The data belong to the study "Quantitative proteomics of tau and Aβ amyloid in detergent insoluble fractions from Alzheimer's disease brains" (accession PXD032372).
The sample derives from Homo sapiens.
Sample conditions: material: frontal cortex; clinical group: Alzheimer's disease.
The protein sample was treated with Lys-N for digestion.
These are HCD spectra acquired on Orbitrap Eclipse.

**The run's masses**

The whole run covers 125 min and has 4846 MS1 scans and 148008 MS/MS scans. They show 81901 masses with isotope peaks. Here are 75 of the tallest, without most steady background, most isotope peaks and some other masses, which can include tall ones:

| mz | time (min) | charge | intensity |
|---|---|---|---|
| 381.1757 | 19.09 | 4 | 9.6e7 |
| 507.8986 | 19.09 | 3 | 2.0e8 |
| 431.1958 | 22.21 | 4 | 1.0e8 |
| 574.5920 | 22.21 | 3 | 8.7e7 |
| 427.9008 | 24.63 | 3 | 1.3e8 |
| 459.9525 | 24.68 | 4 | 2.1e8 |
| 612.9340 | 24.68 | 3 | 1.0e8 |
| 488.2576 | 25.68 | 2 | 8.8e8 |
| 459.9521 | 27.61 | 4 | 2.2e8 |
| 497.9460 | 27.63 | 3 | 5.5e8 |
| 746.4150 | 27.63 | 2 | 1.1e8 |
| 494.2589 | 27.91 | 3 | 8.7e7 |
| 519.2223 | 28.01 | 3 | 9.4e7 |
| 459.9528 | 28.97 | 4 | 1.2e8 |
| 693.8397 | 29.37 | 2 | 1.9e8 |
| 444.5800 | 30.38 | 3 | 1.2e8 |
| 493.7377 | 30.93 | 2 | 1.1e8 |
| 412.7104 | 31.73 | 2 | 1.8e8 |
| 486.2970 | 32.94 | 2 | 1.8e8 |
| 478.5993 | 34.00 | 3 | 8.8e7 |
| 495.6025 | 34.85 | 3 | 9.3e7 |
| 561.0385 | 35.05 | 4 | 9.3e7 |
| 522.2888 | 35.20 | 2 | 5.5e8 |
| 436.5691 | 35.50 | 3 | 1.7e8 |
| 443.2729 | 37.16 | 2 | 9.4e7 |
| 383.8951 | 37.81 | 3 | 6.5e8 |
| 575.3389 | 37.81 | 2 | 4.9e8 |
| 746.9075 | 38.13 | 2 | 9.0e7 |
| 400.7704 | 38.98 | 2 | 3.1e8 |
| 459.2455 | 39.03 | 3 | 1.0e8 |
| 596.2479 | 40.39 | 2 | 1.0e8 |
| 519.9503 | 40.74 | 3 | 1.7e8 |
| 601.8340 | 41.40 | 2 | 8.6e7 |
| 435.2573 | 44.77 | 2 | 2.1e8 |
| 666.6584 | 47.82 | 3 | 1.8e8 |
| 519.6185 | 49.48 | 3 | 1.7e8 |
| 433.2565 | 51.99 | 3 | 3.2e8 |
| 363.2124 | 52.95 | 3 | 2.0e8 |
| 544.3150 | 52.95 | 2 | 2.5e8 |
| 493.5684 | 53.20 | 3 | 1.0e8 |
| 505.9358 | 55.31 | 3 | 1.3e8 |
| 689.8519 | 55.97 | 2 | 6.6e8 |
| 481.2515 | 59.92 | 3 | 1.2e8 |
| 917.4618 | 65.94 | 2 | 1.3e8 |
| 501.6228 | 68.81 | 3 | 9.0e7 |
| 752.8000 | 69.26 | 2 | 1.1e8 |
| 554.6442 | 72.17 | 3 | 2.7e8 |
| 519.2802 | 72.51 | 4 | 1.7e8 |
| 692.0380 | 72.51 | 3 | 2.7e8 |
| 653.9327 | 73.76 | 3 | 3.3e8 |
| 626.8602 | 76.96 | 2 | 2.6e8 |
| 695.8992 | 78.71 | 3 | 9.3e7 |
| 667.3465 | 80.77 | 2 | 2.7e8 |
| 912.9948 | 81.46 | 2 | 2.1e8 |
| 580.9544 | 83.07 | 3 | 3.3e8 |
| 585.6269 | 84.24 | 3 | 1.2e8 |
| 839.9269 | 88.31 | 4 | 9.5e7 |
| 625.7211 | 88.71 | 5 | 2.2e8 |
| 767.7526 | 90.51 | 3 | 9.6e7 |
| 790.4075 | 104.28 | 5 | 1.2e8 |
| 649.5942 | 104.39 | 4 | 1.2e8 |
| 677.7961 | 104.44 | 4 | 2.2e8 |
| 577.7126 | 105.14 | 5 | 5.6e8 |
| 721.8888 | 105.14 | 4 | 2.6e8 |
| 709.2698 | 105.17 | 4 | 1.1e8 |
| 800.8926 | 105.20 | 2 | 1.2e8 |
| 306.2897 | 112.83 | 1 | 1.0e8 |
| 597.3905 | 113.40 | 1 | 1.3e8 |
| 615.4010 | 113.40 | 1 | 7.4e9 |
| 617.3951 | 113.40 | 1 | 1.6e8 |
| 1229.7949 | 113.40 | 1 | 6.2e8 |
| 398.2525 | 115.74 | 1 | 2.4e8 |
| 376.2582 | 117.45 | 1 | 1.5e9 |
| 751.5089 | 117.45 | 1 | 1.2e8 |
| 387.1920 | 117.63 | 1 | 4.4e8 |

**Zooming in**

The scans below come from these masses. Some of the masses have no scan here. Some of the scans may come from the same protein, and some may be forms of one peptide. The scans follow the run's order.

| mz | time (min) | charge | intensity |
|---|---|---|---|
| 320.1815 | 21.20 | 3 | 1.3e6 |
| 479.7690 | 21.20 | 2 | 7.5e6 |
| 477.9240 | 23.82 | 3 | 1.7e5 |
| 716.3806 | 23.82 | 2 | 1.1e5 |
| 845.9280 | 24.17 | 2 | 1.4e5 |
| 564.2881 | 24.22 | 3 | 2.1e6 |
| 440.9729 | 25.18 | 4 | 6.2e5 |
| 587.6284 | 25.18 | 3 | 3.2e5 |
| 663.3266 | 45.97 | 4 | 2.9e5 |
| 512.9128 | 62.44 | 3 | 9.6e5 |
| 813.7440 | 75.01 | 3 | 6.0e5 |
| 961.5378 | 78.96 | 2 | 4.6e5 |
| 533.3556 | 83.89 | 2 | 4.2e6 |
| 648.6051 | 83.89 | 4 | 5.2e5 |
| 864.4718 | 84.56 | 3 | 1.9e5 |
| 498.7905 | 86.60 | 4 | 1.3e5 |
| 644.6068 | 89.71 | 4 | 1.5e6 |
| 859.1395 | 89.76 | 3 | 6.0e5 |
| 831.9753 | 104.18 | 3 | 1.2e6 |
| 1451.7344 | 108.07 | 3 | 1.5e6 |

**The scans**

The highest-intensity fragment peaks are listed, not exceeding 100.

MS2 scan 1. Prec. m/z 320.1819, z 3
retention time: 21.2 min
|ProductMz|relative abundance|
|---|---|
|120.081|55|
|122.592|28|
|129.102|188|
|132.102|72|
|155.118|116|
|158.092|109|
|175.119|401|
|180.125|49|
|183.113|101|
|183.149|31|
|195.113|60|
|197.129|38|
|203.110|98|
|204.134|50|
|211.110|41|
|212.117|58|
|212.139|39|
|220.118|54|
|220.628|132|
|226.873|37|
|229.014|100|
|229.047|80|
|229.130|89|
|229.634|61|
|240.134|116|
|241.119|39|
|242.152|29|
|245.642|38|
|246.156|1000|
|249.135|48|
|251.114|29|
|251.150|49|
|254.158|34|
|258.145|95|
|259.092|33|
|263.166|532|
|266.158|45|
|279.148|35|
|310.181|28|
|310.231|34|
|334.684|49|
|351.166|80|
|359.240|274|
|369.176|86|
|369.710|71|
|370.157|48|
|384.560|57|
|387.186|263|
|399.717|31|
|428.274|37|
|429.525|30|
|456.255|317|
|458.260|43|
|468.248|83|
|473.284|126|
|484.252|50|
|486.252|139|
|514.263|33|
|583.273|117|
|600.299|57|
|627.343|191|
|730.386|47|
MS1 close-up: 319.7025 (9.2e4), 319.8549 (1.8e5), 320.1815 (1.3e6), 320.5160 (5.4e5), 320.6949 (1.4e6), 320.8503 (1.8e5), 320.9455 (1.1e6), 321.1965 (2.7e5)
Marked peaks:
175.12	y1
246.16	y2
359.24	y3
180.13	y3²⁺
473.28	y4
258.15	b2
387.19	b3
486.25	b4
600.30	b5
158.09	y1-NH3
229.13	y2-NH3
456.26	y4-NH3
240.13	b2-H2O
241.12	b2-NH3
369.18	b3-H2O
370.16	b3-NH3
468.25	b4-H2O
583.27	b5-NH3
458.26	a4
259.09	int(EE)
Suggested sequence: KEEVNIAR
Match confidence: 99%
Source protein: Neuronal-specific septin-3 (SEPTIN3, Q9UH03)

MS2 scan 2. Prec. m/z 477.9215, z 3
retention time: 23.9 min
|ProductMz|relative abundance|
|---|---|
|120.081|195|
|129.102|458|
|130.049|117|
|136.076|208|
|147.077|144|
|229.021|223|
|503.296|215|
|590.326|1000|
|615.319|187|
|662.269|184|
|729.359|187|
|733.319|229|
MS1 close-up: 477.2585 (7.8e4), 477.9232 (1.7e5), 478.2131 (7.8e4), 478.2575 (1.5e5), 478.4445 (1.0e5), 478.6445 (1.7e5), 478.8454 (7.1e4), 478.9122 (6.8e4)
Marked peaks:
147.08	y1
503.30	y4
590.33	y5
615.32	b5
729.36	b6
130.05	y1-NH3
120.08	b2-H2O²⁺
Suggested sequence: KQTEQNISSRIQ
Match confidence: 90%
Source protein: E3 ubiquitin-protein ligase LRSAM1 (LRSAM1, Q6UWE0)

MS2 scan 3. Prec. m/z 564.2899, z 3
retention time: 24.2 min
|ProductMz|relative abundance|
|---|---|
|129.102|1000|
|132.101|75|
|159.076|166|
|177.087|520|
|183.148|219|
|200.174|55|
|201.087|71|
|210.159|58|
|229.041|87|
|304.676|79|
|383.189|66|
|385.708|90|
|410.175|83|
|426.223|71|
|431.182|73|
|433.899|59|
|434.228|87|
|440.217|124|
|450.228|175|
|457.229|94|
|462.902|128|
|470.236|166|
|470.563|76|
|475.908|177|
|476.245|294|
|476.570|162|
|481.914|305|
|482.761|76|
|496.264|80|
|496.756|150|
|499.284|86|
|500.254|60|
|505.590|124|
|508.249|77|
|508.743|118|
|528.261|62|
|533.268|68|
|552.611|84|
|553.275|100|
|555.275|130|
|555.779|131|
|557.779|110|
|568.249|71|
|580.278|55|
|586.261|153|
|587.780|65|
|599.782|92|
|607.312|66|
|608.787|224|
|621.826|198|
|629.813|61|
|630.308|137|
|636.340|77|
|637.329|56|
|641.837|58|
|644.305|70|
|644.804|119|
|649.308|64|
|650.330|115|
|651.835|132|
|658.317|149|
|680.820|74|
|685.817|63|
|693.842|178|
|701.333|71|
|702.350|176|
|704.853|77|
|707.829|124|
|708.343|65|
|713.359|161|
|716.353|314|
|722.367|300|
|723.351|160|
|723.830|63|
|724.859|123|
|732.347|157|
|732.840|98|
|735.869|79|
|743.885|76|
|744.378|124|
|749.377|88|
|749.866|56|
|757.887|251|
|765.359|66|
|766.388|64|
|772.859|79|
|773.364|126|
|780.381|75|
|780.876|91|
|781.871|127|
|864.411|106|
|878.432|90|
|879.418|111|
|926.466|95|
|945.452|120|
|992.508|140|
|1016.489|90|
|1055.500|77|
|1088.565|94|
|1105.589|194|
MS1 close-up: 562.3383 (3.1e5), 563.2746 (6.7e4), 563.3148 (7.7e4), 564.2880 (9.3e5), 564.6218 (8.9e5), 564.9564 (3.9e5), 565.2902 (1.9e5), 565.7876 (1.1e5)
Marked peaks:
177.09	y2
586.26	y7
926.47	y10
1055.50	y11
528.26	y11²⁺
732.35	y15²⁺
781.87	y16²⁺
499.28	b5
636.34	b6
383.19	b7²⁺
879.42	b8
440.22	b8²⁺
992.51	b9
496.76	b9²⁺
1105.59	b10
621.83	b11²⁺
650.33	b12²⁺
693.84	b13²⁺
722.37	b14²⁺
757.89	b15²⁺
159.08	y2-H2O
431.18	y6-H2O
568.25	y7-H2O
587.78	y12-H2O²⁺
723.35	y15-H2O²⁺
723.83	y15-NH3²⁺
772.86	y16-H2O²⁺
773.36	y16-NH3²⁺
210.16	b2-H2O
1088.57	b10-NH3
641.84	b12-NH3²⁺
713.36	b14-H2O²⁺
749.38	b15-NH3²⁺
200.17	a2
Suggested sequence: KVAEAHENIIHGSGATG
Match confidence: 99%
Source protein: Quinone oxidoreductase (CRYZ, Q08257)

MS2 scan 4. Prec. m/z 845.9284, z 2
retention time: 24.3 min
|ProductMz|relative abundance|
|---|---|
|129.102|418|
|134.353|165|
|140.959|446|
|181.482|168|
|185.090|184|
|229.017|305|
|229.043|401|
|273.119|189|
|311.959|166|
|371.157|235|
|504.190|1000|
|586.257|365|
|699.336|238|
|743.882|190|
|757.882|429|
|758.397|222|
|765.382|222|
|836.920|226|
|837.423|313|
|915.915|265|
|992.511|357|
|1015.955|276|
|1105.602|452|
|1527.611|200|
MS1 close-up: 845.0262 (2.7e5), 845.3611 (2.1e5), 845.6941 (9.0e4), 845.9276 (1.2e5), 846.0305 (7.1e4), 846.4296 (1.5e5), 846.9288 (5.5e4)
The same neutral mass as scan 3, in a different charge state and at about the same time. Shared peaks include scan 3's b9, b10, b15²⁺ and y7.
Marked peaks:
586.26	y7
699.34	y8
765.38	b7
992.51	b9
1105.60	b10
757.88	b15²⁺
836.92	prec-H2O²⁺
273.12	int(GSGA)
837.42	prec-H2O²⁺ iso1
Suggested sequence: KVAEAHENIIHGSGATG
Match confidence: 90%
Source protein: Quinone oxidoreductase (CRYZ, Q08257)

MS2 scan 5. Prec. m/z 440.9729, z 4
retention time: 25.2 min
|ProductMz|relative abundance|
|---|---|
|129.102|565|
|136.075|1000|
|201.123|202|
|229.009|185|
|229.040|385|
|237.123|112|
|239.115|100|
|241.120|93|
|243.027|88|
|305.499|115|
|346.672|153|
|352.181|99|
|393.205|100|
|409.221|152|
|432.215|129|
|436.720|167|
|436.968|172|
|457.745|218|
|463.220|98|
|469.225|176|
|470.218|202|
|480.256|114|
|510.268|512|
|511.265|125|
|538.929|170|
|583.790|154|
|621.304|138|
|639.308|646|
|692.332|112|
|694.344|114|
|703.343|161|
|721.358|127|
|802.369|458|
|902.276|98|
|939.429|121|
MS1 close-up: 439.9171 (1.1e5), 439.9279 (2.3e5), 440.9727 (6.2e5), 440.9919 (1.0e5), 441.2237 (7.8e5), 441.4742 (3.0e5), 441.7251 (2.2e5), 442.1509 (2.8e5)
Marked peaks:
409.22	y3
510.27	y4
639.31	y5
802.37	y6
939.43	y7
470.22	y7²⁺
583.79	y9²⁺
237.12	b6³⁺
480.26	b8²⁺
621.30	y5-H2O
241.12	b2-NH3
692.33	b6-NH3
346.67	b6-NH3²⁺
436.72	prec-NH3⁴⁺
201.12	int(VT)
239.12	int(TH)
136.08	Imm-Y
436.97	prec-NH3⁴⁺ iso1
Suggested sequence: KEVTHNIHYETYRA
Match confidence: 99%
Source protein: Neuronal-specific septin-3 (SEPTIN3, Q9UH03)

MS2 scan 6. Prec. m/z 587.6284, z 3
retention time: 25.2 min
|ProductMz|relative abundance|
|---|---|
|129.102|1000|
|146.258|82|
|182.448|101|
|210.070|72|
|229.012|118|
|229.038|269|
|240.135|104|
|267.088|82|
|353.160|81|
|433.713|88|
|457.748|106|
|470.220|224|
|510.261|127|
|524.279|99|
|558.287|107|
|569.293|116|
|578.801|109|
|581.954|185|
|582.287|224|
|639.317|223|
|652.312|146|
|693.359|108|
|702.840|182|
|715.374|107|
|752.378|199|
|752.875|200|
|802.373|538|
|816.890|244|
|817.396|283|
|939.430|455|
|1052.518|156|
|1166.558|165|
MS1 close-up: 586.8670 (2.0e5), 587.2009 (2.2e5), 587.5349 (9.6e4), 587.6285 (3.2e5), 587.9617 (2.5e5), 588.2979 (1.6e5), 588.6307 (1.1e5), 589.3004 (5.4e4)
The same neutral mass as scan 5, at another charge and at about the same time. Shared peaks include scan 5's y4, y5, y6, y7 and y7²⁺.
Marked peaks:
510.26	y4
639.32	y5
802.37	y6
939.43	y7
470.22	y7²⁺
1052.52	y8
1166.56	y9
652.31	y10²⁺
702.84	y11²⁺
752.38	y12²⁺
816.89	y13²⁺
240.14	b2-H2O
581.95	prec-NH3³⁺
582.29	prec-NH3³⁺ iso1
752.88	y12²⁺ iso1
817.40	y13²⁺ iso1
Suggested sequence: KEVTHNIHYETYRA
Match confidence: 99%
Source protein: Neuronal-specific septin-3 (SEPTIN3, Q9UH03)

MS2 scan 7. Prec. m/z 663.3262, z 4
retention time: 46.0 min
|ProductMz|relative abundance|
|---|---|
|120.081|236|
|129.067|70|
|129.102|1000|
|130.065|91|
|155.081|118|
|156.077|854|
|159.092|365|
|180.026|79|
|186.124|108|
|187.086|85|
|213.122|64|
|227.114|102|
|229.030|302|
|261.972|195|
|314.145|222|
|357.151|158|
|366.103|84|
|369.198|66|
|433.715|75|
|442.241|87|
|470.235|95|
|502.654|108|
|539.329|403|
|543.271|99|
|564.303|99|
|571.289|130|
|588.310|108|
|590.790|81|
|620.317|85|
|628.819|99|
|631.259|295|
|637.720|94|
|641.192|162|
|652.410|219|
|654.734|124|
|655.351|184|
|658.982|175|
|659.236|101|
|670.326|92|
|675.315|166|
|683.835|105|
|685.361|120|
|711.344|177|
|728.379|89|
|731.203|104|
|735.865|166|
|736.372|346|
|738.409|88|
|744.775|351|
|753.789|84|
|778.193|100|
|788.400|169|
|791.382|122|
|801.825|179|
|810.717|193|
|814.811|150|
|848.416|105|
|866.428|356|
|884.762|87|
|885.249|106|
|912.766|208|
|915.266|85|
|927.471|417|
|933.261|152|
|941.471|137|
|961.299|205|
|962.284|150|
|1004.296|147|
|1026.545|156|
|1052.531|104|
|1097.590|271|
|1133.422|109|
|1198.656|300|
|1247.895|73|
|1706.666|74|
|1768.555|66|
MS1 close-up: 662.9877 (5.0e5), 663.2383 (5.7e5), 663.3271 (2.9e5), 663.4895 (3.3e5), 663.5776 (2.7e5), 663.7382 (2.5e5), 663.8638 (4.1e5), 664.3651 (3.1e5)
Marked peaks:
156.08	y1
357.15	y3
470.24	y4
670.33	y6
941.47	y9
735.87	y14²⁺
369.20	b6²⁺
866.43	b7
433.72	b7²⁺
1052.53	b8
590.79	b9²⁺
791.38	b13²⁺
683.84	y13-NH3²⁺
848.42	b7-H2O
159.09	Imm-W
Suggested sequence: KHIQETEWQSQEGKTGLEAISNH
Match confidence: 90%
Source protein: SPARC-like protein 1 (SPARCL1, Q14515)
Probably co-isolated: KTAVC[Carbamidomethyl]DIPPRGL (2+, m/z 663.86): y5 539.33, y6 652.41, b6 675.32, b7 788.40, y8 927.47, y9 1026.55

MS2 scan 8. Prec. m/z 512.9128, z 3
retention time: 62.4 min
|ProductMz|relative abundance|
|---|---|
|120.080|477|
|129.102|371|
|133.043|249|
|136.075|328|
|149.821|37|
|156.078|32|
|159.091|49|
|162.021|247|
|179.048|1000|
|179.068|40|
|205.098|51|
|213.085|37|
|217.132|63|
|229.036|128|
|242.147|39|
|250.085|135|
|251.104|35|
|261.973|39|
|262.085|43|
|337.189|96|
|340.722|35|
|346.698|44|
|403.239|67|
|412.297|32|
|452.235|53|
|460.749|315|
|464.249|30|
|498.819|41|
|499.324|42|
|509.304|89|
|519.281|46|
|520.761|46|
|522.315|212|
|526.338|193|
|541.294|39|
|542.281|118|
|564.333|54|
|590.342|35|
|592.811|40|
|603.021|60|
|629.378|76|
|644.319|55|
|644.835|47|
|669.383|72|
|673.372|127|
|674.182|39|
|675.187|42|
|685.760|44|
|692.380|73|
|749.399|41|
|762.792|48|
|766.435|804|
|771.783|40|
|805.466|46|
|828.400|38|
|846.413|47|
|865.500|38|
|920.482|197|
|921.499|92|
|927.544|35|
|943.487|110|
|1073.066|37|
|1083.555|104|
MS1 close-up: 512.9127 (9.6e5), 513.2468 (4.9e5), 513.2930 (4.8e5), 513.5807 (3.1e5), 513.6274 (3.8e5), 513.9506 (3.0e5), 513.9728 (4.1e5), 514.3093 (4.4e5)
Marked peaks:
179.05	y1
250.09	y2
692.38	b6
346.70	b6²⁺
805.47	b7
403.24	b7²⁺
920.48	b8
460.75	b8²⁺
1083.56	b9
542.28	b9²⁺
644.32	b11²⁺
452.24	b8-NH3²⁺
205.10	int(FG)
242.15	int(QL)
120.08	Imm-F
133.04	Imm-C(cam)
136.08	Imm-Y
Suggested sequence: KGHQLQLDYFGAC[Carbamidomethyl]
Match confidence: 99%
Source protein: SPARC-like protein 1 (SPARCL1, Q14515)

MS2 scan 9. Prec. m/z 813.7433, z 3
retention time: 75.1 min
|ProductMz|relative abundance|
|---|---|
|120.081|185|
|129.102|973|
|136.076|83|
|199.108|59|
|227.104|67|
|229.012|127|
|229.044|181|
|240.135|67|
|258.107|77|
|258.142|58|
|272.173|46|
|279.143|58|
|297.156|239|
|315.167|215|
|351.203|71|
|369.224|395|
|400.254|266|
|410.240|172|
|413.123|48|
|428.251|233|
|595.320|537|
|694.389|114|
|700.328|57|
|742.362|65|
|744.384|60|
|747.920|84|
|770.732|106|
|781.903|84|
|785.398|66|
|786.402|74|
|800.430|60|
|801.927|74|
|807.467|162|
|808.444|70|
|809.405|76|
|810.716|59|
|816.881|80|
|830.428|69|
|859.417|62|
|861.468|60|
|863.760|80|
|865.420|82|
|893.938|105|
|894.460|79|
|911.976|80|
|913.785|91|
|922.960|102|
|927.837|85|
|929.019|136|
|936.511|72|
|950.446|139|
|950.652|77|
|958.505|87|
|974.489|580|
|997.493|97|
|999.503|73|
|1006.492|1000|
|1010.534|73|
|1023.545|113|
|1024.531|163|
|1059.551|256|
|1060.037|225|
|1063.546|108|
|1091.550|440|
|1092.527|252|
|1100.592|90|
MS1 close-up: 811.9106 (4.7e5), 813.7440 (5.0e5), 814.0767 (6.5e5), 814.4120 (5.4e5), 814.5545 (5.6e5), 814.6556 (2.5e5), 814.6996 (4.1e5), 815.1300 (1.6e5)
Marked peaks:
272.17	y2
369.22	y3
595.32	y5
694.39	y6
807.47	y7
936.51	y8
1023.55	y9
1006.49	y18²⁺
1091.55	y20²⁺
770.73	y21³⁺
258.14	b2
315.17	b3
428.25	b4
816.88	b15²⁺
922.96	b17²⁺
974.49	y18-CH4SO²⁺
997.49	y18-H2O²⁺
1059.55	y20-CH4SO²⁺
240.14	b2-H2O
297.16	b3-H2O
410.24	b4-H2O
894.46	b8-NH3
700.33	b13-NH3²⁺
400.25	a4
199.11	int(PE-CO)
227.10	int(PE)
258.11	int(DAA)
Suggested sequence: [Acetyl]-SKGLPETRTDAAM[Oxidation]SELVPEPRP
Match confidence: 90%
Source protein: Neuronal-specific septin-3 (SEPTIN3, Q9UH03)

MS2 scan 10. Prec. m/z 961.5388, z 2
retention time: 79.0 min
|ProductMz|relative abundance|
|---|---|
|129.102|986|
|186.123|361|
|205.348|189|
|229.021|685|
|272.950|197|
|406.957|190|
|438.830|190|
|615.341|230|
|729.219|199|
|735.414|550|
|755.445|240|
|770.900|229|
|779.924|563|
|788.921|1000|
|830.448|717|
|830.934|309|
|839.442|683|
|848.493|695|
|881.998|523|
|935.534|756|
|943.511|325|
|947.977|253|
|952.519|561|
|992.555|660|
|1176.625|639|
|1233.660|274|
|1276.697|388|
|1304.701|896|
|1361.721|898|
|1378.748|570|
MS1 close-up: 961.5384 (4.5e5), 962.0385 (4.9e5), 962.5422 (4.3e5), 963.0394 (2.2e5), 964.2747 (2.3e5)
Marked peaks:
735.41	b7
848.49	b8
935.53	b9
992.56	b10
1176.63	b12
1233.66	b13
1304.70	b14
1361.72	b15
788.92	b17²⁺
839.44	b18²⁺
779.92	b17-H2O²⁺
830.45	b18-H2O²⁺
830.93	b18-NH3²⁺
1276.70	a14
952.52	prec-H2O²⁺
186.12	int(GK)
Suggested sequence: [Acetyl]-SGPRPVVLSGPSGAGKSTLL
Match confidence: 99%
Source protein: Guanylate kinase (GUK1, Q16774)

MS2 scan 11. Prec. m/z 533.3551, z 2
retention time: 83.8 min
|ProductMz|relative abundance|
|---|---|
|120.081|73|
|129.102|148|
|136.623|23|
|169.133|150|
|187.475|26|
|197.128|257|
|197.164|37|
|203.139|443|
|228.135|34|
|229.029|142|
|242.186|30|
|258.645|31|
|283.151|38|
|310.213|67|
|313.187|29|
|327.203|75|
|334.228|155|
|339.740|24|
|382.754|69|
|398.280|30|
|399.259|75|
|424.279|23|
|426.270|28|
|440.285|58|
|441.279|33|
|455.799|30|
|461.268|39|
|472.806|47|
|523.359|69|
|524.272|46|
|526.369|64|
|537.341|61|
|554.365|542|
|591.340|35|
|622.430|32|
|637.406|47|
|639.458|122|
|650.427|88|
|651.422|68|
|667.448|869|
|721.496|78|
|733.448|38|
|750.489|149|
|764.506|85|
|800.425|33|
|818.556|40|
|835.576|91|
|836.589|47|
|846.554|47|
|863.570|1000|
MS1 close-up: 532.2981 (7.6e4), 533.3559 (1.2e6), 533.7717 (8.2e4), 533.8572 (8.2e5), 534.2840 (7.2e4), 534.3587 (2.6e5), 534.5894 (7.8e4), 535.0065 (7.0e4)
Marked peaks:
203.14	y2
399.26	y4
441.28	b4
554.37	b5
667.45	b6
334.23	b6²⁺
764.51	b7
382.75	b7²⁺
863.57	b8
310.21	b3-NH3
537.34	b5-NH3
650.43	b6-NH3
526.37	a5
639.46	a6
835.58	a8
169.13	int(PV-CO)
197.13	int(PV)
228.14	int(NI)
313.19	int(VVN)
327.20	int(VNI)
426.27	int(VVNI)
440.29	int(VNII)
Suggested sequence: KVVNIIPVIA
Match confidence: 99%
Source protein: Neuronal-specific septin-3 (SEPTIN3, Q9UH03)

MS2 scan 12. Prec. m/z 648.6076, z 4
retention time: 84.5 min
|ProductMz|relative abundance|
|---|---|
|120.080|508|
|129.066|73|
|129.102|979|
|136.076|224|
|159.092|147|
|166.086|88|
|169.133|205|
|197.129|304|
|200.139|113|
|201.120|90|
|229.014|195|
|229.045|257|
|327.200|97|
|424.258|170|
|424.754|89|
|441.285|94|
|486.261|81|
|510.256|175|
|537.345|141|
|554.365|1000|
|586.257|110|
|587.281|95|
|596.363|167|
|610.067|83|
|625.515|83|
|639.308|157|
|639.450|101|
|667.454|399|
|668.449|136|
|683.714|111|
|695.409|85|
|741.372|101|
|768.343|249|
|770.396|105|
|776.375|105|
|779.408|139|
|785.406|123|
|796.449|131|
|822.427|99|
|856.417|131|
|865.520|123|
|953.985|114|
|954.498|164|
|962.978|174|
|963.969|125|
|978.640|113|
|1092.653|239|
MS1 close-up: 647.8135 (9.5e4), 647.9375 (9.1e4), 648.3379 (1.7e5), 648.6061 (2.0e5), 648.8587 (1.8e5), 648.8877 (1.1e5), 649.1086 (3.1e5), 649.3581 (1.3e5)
Relative to scan 11, the neutral mass is about 1525.71 Da heavier. Shared peaks include that scan's b4, b5 and b6.
Marked peaks:
166.09	y1
510.26	y4
639.31	y5
768.34	y6
962.98	y17²⁺
441.29	b4
554.37	b5
667.45	b6
856.42	y15-NH3²⁺
953.99	y17-H2O²⁺
424.26	b4-NH3
537.35	b5-NH3
120.08	Imm-F
Suggested sequence: KVVNIIPVIAKADTM[Oxidation]TLEEKSEF
Match confidence: 90%
Source protein: Neuronal-specific septin-3 (SEPTIN3, Q9UH03)

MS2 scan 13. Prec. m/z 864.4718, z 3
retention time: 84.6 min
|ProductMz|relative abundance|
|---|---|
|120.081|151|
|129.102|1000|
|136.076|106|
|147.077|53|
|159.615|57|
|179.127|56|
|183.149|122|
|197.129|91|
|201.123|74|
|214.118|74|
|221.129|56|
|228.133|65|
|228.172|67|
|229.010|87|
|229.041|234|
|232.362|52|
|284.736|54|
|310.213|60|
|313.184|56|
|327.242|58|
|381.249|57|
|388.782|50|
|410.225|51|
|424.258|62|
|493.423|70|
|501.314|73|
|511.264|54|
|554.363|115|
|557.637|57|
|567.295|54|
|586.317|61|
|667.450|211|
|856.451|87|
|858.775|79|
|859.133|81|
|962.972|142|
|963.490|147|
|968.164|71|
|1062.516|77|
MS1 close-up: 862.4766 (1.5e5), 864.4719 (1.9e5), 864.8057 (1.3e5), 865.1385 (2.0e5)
Same neutral mass as scan 12, at another charge and at about the same time. Recurring here: scan 12's b5, b6 and y17²⁺.
Marked peaks:
962.97	y17²⁺
228.17	b2
327.24	b3
554.36	b5
667.45	b6
310.21	b3-NH3
424.26	b4-NH3
313.18	int(VVN)
381.25	int(PVIA)
120.08	Imm-F
Suggested sequence: KVVNIIPVIAKADTM[Oxidation]TLEEKSEF
Match confidence: 60%
Source protein: Neuronal-specific septin-3 (SEPTIN3, Q9UH03), if the peptide is right

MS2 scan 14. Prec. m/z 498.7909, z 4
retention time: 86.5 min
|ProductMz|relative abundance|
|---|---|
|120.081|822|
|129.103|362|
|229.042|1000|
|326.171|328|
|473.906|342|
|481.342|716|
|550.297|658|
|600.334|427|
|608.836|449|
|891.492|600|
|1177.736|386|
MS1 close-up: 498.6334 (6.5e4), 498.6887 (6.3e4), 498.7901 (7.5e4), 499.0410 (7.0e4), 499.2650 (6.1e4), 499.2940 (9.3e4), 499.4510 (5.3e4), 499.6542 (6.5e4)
Marked peaks:
550.30	y4
891.49	y7
608.84	b11²⁺
600.33	b11-NH3²⁺
326.17	int(PID)
120.08	Imm-F
Suggested sequence: KRLLAGDHPIDLLLRDF
Match confidence: 60%
Source protein: SPARC-like protein 1 (SPARCL1, Q14515), if the peptide is right

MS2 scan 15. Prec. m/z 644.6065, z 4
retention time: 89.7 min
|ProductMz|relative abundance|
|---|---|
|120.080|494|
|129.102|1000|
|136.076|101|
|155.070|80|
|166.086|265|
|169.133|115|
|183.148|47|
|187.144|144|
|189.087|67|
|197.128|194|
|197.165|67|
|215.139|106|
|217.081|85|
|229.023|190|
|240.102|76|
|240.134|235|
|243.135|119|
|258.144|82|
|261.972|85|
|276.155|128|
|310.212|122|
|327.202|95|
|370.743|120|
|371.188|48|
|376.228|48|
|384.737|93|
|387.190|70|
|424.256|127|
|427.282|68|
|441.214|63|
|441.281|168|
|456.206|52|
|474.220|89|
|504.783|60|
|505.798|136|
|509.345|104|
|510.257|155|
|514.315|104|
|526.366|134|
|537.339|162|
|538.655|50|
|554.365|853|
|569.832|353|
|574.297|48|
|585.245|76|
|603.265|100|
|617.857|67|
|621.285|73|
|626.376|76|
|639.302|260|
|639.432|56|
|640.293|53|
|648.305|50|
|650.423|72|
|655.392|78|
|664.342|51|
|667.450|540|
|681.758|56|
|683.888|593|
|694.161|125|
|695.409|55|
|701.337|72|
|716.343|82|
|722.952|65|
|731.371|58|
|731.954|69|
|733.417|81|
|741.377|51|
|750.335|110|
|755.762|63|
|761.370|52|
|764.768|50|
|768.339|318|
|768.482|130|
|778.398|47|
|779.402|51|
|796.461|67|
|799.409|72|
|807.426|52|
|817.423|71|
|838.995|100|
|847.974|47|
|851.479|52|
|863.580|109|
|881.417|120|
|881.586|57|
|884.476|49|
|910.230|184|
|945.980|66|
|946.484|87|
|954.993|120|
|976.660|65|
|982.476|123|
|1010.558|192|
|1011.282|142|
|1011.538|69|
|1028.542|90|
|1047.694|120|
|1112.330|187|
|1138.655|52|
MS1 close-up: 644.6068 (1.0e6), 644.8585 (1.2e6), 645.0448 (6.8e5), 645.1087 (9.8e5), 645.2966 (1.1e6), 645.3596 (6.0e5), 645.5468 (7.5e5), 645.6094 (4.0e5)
Compared with scan 12, the neutral mass is about 16.00 Da lighter. The peaks in common include that scan's b4, b5, b6, y1, y4, y5 and y6. Moved by the same mass, divided by the ion's charge: scan 12's y17²⁺ to 954.99.
Marked peaks:
166.09	y1
510.26	y4
639.30	y5
768.34	y6
881.42	y7
441.21	y7²⁺
982.48	y8
954.99	y17²⁺
1011.54	y18²⁺
441.28	b4
554.37	b5
667.45	b6
863.58	b8
976.66	b9
1047.69	b10
731.95	b14²⁺
621.29	y5-H2O
750.34	y6-H2O
945.98	y17-H2O²⁺
946.48	y17-NH3²⁺
310.21	b3-NH3
424.26	b4-NH3
537.34	b5-NH3
650.42	b6-NH3
722.95	b14-H2O²⁺
839.00	b16-H2O²⁺
327.20	int(VNI)
387.19	int(EEK)
474.22	int(EEKS)
509.35	int(PVIAK)
120.08	Imm-F
Suggested sequence: KVVNIIPVIAKADTMTLEEKSEF
Match confidence: 99%
Source protein: Neuronal-specific septin-3 (SEPTIN3, Q9UH03)

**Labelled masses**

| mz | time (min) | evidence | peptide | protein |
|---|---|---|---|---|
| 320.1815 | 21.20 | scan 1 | KEEVNIAR | SEPTIN3 |
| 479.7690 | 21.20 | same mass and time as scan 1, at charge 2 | KEEVNIAR | SEPTIN3 |
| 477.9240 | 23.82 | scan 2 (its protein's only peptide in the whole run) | KQTEQNISSRIQ | LRSAM1 (rests on one peptide) |
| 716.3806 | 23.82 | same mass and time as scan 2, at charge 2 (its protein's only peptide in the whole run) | KQTEQNISSRIQ | LRSAM1 (rests on one peptide) |
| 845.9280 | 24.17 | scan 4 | KVAEAHENIIHGSGATG | CRYZ |
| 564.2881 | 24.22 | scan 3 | KVAEAHENIIHGSGATG | CRYZ |
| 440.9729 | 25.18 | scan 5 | KEVTHNIHYETYRA | SEPTIN3 |
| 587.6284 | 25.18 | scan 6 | KEVTHNIHYETYRA | SEPTIN3 |
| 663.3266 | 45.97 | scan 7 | KHIQETEWQSQEGKTGLEAISNH | SPARCL1 |
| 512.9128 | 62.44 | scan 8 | KGHQLQLDYFGAC[Carbamidomethyl] | SPARCL1 |
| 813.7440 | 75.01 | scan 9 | [Acetyl]-SKGLPETRTDAAM[Oxidation]SELVPEPRP | SEPTIN3 |
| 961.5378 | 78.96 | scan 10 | [Acetyl]-SGPRPVVLSGPSGAGKSTLL | GUK1 |
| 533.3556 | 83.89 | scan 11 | KVVNIIPVIA | SEPTIN3 |
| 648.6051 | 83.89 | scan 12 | KVVNIIPVIAKADTM[Oxidation]TLEEKSEF | SEPTIN3 |
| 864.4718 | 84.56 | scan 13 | KVVNIIPVIAKADTM[Oxidation]TLEEKSEF (uncertain) | SEPTIN3, if the peptide is right |
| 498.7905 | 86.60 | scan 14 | KRLLAGDHPIDLLLRDF (uncertain) | SPARCL1, if the peptide is right |
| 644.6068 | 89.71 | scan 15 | KVVNIIPVIAKADTMTLEEKSEF | SEPTIN3 |
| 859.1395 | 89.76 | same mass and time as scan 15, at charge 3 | KVVNIIPVIAKADTMTLEEKSEF | SEPTIN3 |
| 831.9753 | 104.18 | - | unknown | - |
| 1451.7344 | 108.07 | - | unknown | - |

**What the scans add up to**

- Scans 1, 5, 6, 9, 11, 12 and 15: 5 peptides of Neuronal-specific septin-3 (SEPTIN3, Q9UH03). These scans cover residues 2-23, 155-162, 198-220 and 313-326 of its 358 residues. Scan 13 may belong here too.
- Scans 7 and 8: 2 peptides of SPARC-like protein 1 (SPARCL1, Q14515). These scans cover residues 286-308 and 497-509 of its 664 residues. Scan 14 may belong here too.